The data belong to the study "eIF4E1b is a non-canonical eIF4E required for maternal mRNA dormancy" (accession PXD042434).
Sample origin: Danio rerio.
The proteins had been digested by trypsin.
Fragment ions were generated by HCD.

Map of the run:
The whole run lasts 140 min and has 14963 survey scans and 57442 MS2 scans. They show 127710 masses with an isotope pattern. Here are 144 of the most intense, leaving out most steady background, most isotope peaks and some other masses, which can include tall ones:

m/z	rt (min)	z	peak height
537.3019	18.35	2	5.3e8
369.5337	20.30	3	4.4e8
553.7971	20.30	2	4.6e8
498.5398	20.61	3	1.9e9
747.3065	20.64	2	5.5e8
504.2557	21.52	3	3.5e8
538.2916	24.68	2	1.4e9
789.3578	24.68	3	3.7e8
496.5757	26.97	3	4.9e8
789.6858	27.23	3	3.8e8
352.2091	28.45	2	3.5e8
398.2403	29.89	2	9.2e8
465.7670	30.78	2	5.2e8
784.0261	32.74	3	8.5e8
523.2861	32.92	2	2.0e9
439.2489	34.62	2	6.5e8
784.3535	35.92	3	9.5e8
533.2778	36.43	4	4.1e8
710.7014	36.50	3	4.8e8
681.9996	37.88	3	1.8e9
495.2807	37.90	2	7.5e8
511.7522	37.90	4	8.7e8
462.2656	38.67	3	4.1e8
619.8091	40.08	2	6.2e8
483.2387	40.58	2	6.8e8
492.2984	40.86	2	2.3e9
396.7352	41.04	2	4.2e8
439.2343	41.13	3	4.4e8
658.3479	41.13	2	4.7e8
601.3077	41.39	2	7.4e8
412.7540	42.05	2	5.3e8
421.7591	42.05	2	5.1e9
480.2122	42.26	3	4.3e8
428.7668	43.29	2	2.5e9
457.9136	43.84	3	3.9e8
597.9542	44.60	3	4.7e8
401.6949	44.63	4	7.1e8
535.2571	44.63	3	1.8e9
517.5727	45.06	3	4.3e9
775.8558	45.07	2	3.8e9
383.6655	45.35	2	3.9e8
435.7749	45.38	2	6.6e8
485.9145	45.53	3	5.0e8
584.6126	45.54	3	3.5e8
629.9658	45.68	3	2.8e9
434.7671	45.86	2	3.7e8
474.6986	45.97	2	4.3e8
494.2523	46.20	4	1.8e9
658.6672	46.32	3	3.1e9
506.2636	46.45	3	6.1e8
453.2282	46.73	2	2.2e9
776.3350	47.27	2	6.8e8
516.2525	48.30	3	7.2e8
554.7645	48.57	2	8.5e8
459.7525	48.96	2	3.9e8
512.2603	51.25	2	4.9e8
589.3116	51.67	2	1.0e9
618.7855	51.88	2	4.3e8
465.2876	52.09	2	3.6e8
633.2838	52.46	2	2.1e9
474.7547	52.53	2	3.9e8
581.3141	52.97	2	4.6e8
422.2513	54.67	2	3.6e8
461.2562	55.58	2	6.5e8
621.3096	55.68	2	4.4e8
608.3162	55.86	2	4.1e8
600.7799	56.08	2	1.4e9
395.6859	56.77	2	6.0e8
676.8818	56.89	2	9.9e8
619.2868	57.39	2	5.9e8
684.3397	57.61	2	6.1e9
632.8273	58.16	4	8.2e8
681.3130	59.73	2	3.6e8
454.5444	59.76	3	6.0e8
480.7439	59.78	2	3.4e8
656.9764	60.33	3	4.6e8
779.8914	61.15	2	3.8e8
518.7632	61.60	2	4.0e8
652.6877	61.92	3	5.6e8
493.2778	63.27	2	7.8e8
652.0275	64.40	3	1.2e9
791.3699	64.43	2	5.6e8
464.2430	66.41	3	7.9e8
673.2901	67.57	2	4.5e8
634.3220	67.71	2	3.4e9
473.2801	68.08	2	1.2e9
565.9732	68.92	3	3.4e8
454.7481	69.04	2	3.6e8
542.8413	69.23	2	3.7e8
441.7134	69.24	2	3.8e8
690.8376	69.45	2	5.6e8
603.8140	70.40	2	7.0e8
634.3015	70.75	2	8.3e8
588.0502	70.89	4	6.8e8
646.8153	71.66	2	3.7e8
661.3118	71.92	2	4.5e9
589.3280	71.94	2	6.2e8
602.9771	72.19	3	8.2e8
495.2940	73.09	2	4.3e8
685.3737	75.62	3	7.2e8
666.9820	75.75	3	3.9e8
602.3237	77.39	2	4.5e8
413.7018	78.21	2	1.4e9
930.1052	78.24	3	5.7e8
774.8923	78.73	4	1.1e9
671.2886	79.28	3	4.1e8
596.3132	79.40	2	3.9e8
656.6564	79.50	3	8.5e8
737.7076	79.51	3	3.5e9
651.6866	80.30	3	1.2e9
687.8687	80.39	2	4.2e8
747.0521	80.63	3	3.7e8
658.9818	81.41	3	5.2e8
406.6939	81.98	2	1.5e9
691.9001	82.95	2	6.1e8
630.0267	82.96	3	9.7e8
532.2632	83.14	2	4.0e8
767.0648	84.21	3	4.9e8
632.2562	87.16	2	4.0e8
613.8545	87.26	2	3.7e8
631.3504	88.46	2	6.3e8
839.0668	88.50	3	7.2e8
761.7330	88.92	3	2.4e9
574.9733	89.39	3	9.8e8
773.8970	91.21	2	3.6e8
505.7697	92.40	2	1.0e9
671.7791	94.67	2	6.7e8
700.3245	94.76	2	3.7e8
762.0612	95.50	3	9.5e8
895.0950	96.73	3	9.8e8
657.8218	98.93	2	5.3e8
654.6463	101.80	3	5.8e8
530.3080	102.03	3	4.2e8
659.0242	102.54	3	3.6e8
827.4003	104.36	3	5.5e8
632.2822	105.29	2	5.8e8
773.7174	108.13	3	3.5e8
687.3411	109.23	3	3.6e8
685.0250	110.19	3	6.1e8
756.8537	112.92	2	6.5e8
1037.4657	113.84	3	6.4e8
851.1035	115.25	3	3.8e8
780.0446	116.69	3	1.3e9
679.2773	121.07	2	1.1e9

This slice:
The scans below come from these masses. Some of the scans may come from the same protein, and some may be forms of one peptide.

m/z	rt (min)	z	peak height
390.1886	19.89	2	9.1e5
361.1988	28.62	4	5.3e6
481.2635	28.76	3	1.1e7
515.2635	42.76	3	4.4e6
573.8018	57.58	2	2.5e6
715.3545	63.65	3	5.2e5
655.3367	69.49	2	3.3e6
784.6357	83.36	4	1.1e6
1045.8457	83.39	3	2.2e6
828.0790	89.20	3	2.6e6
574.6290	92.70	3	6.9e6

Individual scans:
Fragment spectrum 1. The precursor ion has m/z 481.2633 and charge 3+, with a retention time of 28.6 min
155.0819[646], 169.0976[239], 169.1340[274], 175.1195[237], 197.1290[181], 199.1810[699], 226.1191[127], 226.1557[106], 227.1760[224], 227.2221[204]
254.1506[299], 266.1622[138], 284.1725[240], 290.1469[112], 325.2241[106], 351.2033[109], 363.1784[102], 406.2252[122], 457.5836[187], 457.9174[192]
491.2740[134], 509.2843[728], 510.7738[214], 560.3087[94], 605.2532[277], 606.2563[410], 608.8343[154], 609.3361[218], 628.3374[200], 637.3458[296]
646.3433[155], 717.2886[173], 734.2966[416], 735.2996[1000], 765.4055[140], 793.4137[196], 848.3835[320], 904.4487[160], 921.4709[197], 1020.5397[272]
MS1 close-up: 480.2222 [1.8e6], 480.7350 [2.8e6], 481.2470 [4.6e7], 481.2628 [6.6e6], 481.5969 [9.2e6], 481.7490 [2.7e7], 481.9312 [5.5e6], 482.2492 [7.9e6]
Match: APGPVVQFHPQHK [confident, 99%]
Protein: PAT1 homolog 2 (patl2, E7FAC4)
Peak identities:
284.1725	y2
509.2843	y4
646.3433	y5
793.4137	y6
921.4709	y7
1020.5397	y8
510.7738	y8(2+)
560.3087	y9(2+)
608.8343	y10(2+)
406.2252	y10(3+)
637.3458	y11(2+)
457.5836	y12(3+)
169.0976	b2
226.1191	b3
266.1622	y2-18
491.2740	y4-18
904.4487	y7-17
254.1506	internal GPV
351.2033	internal PGPV
363.1784	internal HPQ
457.9174	y12(3+) iso1
609.3361	y10(2+) iso1

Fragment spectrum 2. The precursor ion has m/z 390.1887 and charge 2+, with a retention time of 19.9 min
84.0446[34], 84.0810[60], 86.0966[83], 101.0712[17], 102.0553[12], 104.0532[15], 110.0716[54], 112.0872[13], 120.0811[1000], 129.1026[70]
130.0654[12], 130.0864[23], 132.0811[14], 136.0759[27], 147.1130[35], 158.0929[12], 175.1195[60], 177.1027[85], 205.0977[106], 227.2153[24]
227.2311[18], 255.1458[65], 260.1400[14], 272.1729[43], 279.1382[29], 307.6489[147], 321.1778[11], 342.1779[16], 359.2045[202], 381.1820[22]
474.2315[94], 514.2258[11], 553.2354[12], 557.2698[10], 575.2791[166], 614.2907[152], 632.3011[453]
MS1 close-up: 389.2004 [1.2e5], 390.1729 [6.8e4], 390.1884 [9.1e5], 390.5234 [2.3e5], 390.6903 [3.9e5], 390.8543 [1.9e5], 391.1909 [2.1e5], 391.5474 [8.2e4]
Match: FGTDSPR [confident, 99%]
Protein: PAT1 homolog 2 (patl2, E7FAC4)
Peak identities:
175.1195	y1
272.1729	y2
359.2045	y3
474.2315	y4
575.2791	y5
632.3011	y6
205.0977	b2
158.0929	y1-17
255.1458	y2-17
342.1779	y3-17
557.2698	y5-18
279.1382	y5-18(2+)
614.2907	y6-18
307.6489	y6-18(2+)
177.1027	a2
381.1820	precursor-18(2+)
112.0872	imm(R-17)
120.0811	imm(F)

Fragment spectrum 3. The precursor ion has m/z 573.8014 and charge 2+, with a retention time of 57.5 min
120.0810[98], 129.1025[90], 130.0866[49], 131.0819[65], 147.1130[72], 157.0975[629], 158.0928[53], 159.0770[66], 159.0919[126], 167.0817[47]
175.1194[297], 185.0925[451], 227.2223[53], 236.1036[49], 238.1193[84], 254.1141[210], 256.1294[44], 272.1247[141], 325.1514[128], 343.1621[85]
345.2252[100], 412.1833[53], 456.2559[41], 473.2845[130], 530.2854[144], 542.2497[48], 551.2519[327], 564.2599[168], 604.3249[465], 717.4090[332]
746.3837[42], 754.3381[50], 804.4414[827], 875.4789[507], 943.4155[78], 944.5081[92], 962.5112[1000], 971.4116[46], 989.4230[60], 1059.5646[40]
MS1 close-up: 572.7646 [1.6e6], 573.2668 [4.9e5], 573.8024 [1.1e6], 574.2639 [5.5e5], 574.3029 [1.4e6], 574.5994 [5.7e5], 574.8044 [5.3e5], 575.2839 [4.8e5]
Match: SPSASIMQGLR [confident, 99%]
Protein: PAT1 homolog 2 (patl2, E7FAC4)
Peak identities:
175.1194	y1
345.2252	y3
473.2845	y4
604.3249	y5
717.4090	y6
804.4414	y7
875.4789	y8
962.5112	y9
1059.5646	y10
530.2854	y10(2+)
185.0925	b2
272.1247	b3
343.1621	b4
158.0928	y1-17
456.2559	y4-17
944.5081	y9-18
167.0817	b2-18
254.1141	b3-18
325.1514	b4-18
412.1833	b5-18
157.0975	a2
131.0819	internal SA-28
159.0770	internal SA
238.1193	internal PSA-18
256.1294	internal PSA

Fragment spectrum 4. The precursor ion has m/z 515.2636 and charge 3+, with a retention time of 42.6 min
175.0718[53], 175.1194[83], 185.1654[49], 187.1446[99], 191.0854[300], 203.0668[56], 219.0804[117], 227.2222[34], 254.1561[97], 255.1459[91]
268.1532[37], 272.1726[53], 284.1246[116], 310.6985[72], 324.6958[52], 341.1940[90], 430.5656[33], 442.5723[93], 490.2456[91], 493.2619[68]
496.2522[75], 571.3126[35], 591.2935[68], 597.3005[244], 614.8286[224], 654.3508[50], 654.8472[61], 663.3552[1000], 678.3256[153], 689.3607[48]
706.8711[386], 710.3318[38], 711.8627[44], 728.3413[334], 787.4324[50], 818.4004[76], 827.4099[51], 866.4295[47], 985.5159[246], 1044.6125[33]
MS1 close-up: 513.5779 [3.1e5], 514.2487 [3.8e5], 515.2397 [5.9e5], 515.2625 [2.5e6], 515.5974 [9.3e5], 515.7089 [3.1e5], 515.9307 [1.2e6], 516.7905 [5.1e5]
Match: MSPSRPPLSTSMPR [confident, 99%]
Protein: PAT1 homolog 2 (patl2, E7FAC4)
Peak identities:
175.1194	y1
272.1726	y2
490.2456	y4
591.2935	y5
678.3256	y6
985.5159	y9
493.2619	y9(2+)
571.3126	y10(2+)
614.8286	y11(2+)
663.3552	y12(2+)
442.5723	y12(3+)
706.8711	y13(2+)
219.0804	b2
255.1459	y2-17
654.3508	y12-18(2+)
654.8472	y12-17(2+)
191.0854	a2
341.1940	internal PSR

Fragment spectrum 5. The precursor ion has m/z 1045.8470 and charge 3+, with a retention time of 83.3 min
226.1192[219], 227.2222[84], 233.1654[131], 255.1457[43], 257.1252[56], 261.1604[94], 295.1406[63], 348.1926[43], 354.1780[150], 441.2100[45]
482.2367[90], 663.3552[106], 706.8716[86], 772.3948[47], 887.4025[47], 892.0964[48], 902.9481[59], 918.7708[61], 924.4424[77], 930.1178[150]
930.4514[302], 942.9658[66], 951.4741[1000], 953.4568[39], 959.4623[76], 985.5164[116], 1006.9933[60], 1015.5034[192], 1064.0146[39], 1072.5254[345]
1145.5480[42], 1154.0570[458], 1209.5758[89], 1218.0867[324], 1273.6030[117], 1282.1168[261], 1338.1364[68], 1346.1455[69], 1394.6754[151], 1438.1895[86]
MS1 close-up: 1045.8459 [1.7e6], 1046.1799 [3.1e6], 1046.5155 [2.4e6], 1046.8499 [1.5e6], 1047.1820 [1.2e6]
Relative to scan 4, the neutral mass is about 1591.75 Da heavier. Shared peaks include that scan's y9, y12(2+) and y13(2+).
Match: LFSPQQQYNQPGGFMSPSRPPLSTSMPR [confident, 99%]
Protein: PAT1 homolog 2 (patl2, E7FAC4)
Peak identities:
985.5164	y9
663.3552	y12(2+)
706.8716	y13(2+)
772.3948	y14(2+)
902.9481	y17(2+)
951.4741	y18(2+)
1015.5034	y19(2+)
1072.5254	y20(2+)
1154.0570	y21(2+)
1218.0867	y22(2+)
1282.1168	y23(2+)
1346.1455	y24(2+)
1394.6754	y25(2+)
930.1178	y25(3+)
1438.1895	y26(2+)
261.1604	b2
348.1926	b3
255.1457	y2-17
942.9658	y18-17(2+)
1006.9933	y19-17(2+)
1064.0146	y20-17(2+)
1145.5480	y21-17(2+)
1209.5758	y22-17(2+)
1273.6030	y23-17(2+)
233.1654	a2
226.1192	internal PQ
257.1252	internal QQ
354.1780	internal PQQ
441.2100	internal SPQQ
482.2367	internal PQQQ
930.4514	y25(3+) iso1

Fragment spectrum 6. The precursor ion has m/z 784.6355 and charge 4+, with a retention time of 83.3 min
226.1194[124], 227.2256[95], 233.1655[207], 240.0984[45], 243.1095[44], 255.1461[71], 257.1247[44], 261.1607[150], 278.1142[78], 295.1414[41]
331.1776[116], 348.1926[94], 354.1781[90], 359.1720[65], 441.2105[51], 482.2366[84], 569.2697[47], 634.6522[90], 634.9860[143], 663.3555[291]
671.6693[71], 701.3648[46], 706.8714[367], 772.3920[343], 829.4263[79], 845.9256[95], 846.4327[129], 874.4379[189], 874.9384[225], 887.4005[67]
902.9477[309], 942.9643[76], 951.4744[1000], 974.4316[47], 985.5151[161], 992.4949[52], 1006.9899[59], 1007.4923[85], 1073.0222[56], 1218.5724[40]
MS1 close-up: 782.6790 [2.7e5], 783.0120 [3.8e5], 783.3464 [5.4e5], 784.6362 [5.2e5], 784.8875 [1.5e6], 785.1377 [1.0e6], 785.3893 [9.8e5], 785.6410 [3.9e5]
Same neutral mass as scan 5, in a different charge state and at about the same time. The peaks in common include that scan's b2, b3, y9, y12(2+), y13(2+), y14(2+), y17(2+) and y18(2+).
Match: LFSPQQQYNQPGGFMSPSRPPLSTSMPR [probable, 90%]
Protein: PAT1 homolog 2 (patl2, E7FAC4)
Peak identities:
985.5151	y9
663.3555	y12(2+)
706.8714	y13(2+)
772.3920	y14(2+)
845.9256	y15(2+)
874.4379	y16(2+)
902.9477	y17(2+)
951.4744	y18(2+)
634.6522	y18(3+)
261.1607	b2
348.1926	b3
701.3648	b6
829.4263	b7
992.4949	b8
255.1461	y2-17
942.9643	y18-17(2+)
1006.9899	y19-17(2+)
233.1655	a2
226.1194	internal PQ
243.1095	internal NQ
257.1247	internal QQ
278.1142	internal YN
354.1781	internal PQQ
359.1720	internal PGGF
441.2105	internal SPQQ
482.2366	internal PQQQ
634.9860	y18(3+) iso1
846.4327	y15(2+) iso1
874.9384	y16(2+) iso1
1007.4923	y19-17(2+) iso1

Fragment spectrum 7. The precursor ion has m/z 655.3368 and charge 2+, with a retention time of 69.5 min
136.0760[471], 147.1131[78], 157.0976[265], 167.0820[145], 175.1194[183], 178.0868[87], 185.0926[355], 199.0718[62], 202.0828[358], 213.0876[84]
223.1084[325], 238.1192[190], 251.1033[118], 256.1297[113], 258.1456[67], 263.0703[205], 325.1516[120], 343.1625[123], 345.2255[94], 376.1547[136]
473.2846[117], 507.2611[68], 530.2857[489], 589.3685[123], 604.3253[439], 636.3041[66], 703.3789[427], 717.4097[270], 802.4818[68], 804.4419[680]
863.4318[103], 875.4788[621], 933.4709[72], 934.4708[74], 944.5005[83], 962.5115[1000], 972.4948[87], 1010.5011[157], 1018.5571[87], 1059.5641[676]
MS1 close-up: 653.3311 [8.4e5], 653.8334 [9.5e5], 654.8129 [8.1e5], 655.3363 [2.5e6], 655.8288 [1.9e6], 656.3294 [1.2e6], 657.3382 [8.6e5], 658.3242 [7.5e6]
Against scan 3, this peptide measures about 163.07 Da heavier. The peaks in common include scan 3's y4, y5, y6, y7, y8, y9, y10 and y10(2+).
Match: YSPSASIMQGLR [confident, 99%]
Protein: PAT1 homolog 2 (patl2, E7FAC4)
Peak identities:
175.1194	y1
345.2255	y3
473.2846	y4
604.3253	y5
717.4097	y6
804.4419	y7
875.4788	y8
962.5115	y9
1059.5641	y10
530.2857	y10(2+)
251.1033	b2
944.5005	y9-18
223.1084	a2
157.0976	internal SP-28
167.0820	internal SP-18
185.0926	internal SP
238.1192	internal PSA-18
256.1297	internal PSA
343.1625	internal SPSA
136.0760	imm(Y)

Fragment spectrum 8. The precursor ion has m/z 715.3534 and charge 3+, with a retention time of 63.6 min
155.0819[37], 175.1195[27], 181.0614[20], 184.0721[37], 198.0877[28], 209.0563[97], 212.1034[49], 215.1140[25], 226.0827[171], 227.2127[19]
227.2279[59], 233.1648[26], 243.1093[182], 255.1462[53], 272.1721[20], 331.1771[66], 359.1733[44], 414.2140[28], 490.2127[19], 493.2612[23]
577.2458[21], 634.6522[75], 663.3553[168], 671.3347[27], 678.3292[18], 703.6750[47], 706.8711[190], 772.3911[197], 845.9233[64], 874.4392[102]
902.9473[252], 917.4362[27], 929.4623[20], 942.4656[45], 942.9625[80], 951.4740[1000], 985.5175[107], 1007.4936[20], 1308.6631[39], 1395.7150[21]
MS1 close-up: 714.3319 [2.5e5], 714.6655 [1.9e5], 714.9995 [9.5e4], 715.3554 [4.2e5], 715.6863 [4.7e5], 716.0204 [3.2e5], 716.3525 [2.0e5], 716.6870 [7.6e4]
Against scan 4, this peptide measures about 600.27 Da heavier. The peaks in common include scan 4's y1, y2, y6, y9, y9(2+), y12(2+) and y13(2+).
Match: NQPGGFMSPSRPPLSTSMPR [confident, 99%]
Protein: PAT1 homolog 2 (patl2, E7FAC4)
Peak identities:
175.1195	y1
272.1721	y2
678.3292	y6
985.5175	y9
493.2612	y9(2+)
663.3553	y12(2+)
706.8711	y13(2+)
772.3911	y14(2+)
845.9233	y15(2+)
874.4392	y16(2+)
902.9473	y17(2+)
951.4740	y18(2+)
634.6522	y18(3+)
243.1093	b2
255.1462	y2-17
1395.7150	y13-17
942.4656	y18-18(2+)
942.9625	y18-17(2+)
226.0827	b2-17
215.1140	a2
155.0819	internal PG
212.1034	internal PGG
359.1733	internal PGGF
490.2127	internal PGGFM
577.2458	internal PGGFMS

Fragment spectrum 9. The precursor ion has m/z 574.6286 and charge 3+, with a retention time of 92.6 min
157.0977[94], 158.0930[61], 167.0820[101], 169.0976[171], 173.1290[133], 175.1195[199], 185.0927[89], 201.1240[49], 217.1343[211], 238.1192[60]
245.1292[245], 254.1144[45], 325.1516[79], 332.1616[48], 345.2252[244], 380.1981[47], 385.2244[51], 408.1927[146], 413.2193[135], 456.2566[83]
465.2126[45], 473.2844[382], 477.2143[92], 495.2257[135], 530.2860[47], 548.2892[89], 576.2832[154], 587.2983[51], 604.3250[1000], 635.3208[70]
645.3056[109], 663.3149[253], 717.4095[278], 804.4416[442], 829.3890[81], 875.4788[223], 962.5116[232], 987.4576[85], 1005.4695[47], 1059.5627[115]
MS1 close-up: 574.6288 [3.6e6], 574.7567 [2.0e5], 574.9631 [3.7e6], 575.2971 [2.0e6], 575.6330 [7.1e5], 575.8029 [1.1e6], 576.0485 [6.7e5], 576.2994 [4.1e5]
Against scan 7, the neutral mass is about 412.20 Da heavier. Recurring here: that scan's y4, y5, y6, y7, y8, y9, y10 and y10(2+). Moved by the same mass: scan 7's b2 to 663.3149 (b6 here).
Match: PAPFYSPSASIMQGLR [confident, 99%]
Protein: PAT1 homolog 2 (patl2, E7FAC4)
Peak identities:
175.1195	y1
345.2252	y3
473.2844	y4
604.3250	y5
717.4095	y6
804.4416	y7
875.4788	y8
962.5116	y9
1059.5627	y10
530.2860	y10(2+)
169.0976	b2
413.2193	b4
576.2832	b5
663.3149	b6
1005.4695	b10
158.0930	y1-17
456.2566	y4-17
587.2983	y5-17
645.3056	b6-18
829.3890	b8-18
987.4576	b10-18
385.2244	a4
548.2892	a5
635.3208	a6
157.0977	internal SP-28
167.0820	internal SP-18
173.1290	internal SI-28
185.0927	internal SP
201.1240	internal SI
217.1343	internal PF-28
245.1292	internal PF
408.1927	internal PFY
495.2257	internal PFYS

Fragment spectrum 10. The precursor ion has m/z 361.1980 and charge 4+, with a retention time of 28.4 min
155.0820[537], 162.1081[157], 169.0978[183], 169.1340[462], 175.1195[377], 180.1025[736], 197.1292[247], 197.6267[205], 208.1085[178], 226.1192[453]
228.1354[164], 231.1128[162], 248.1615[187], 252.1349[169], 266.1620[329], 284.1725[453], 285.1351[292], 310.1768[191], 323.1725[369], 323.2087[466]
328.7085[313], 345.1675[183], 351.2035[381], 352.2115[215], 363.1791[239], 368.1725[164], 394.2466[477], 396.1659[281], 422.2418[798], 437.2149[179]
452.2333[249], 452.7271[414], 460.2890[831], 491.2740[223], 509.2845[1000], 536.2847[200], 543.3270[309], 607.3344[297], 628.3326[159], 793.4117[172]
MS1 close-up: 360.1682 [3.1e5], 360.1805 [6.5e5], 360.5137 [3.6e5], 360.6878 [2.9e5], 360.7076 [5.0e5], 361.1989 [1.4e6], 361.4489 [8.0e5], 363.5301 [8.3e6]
The same neutral mass as scan 1, in a different charge state and at about the same time. Recurring here: scan 1's b2, b3, y2, y4 and y6.
Match: APGPVVQFHPQHK [confident, 99%]
Protein: PAT1 homolog 2 (patl2, E7FAC4)
Peak identities:
284.1725	y2
509.2845	y4
793.4117	y6
169.0978	b2
226.1192	b3
323.1725	b4
422.2418	b5
266.1620	y2-18
491.2740	y4-18
452.7271	y7-17(2+)
208.1085	b3-18
394.2466	a5
252.1349	internal PGP
351.2035	internal PGPV
363.1791	internal HPQ

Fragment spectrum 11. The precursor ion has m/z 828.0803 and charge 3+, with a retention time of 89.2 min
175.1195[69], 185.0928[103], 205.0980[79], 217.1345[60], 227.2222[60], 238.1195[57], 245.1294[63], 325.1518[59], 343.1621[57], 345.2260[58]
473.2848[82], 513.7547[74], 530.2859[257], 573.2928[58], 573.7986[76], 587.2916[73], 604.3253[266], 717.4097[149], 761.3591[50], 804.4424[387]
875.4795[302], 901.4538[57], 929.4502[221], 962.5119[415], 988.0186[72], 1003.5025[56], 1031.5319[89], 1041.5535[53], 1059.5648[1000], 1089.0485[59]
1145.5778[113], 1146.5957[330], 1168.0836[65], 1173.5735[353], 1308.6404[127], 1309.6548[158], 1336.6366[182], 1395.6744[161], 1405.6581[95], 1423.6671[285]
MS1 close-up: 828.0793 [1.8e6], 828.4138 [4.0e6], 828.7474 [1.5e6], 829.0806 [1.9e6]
Compared with scan 9, this peptide measures about 760.36 Da heavier. The peaks in common include scan 9's y4, y5, y6, y7, y8, y9, y10 and y10(2+). Shifted by that mass: scan 9's b2 to 929.4502 (b9 here), b4 to 1173.5735 (b11 here), b5 to 1336.6366 (b12 here), b6 to 1423.6671 (b13 here).
Match: FGTDSPRPAPFYSPSASIMQGLR [confident, 99%]
Protein: PAT1 homolog 2 (patl2, E7FAC4)
Peak identities:
175.1195	y1
345.2260	y3
473.2848	y4
604.3253	y5
717.4097	y6
804.4424	y7
875.4795	y8
962.5119	y9
1059.5648	y10
530.2859	y10(2+)
1146.5957	y11
573.7986	y11(2+)
1309.6548	y12
988.0186	y18(2+)
1031.5319	y19(2+)
1089.0485	y20(2+)
1168.0836	y22(2+)
205.0980	b2
761.3591	b7
929.4502	b9
513.7547	b10(2+)
1173.5735	b11
587.2916	b11(2+)
1336.6366	b12
1423.6671	b13
1041.5535	y10-18
1405.6581	b13-18
901.4538	a9
1145.5778	a11
1308.6404	a12
1395.6744	a13
185.0928	internal SP
217.1345	internal PF-28
245.1294	internal PF
343.1621	internal SPSA

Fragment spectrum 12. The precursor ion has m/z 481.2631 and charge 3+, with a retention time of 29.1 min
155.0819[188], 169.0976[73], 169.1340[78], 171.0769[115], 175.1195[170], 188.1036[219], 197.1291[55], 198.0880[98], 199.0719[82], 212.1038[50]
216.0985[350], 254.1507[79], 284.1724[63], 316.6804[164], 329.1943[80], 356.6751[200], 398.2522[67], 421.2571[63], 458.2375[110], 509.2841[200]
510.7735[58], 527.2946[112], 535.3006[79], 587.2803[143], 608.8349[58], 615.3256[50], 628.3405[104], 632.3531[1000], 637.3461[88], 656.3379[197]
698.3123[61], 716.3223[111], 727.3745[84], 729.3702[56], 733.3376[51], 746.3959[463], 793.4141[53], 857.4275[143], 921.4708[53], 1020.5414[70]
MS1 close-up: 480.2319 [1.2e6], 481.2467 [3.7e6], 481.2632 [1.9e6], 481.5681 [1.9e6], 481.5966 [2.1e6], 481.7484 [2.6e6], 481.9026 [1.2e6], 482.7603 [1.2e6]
The same precursor as scan 1. Shared peaks include scan 1's y2, y4, y6, y7, y8, y8(2+), y10(2+) and y11(2+).
Match: APGPVVQFHPQHK [probable, 90%]
Protein: PAT1 homolog 2 (patl2, E7FAC4)
Peak identities:
284.1724	y2
509.2841	y4
793.4141	y6
921.4708	y7
1020.5414	y8
510.7735	y8(2+)
608.8349	y10(2+)
637.3461	y11(2+)
169.0976	b2
Another precursor seems to contribute: NTNPNFVR, 2+, precursor 481.25. Ions: y1 175.1195, b2 216.0985, y3 421.2571, y4 535.3006, y5 632.3531, y6 746.3959

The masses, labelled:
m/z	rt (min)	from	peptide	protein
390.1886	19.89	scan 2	FGTDSPR	patl2
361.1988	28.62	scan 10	APGPVVQFHPQHK	patl2
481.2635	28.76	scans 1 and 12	APGPVVQFHPQHK	patl2
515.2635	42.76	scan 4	MSPSRPPLSTSMPR	patl2
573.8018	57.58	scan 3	SPSASIMQGLR	patl2
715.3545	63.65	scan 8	NQPGGFMSPSRPPLSTSMPR	patl2
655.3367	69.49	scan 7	YSPSASIMQGLR	patl2
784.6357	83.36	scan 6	LFSPQQQYNQPGGFMSPSRPPLSTSMPR	patl2
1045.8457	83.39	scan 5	LFSPQQQYNQPGGFMSPSRPPLSTSMPR	patl2
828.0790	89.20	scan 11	FGTDSPRPAPFYSPSASIMQGLR	patl2
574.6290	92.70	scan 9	PAPFYSPSASIMQGLR	patl2

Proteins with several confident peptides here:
- Scans 1, 2, 3, 4, 5, 6, 7, 8, 9, 10, 11 and 12: 9 peptides of PAT1 homolog 2 (patl2, E7FAC4). These scans cover residues 264-291 and 300-335 of its 714 residues.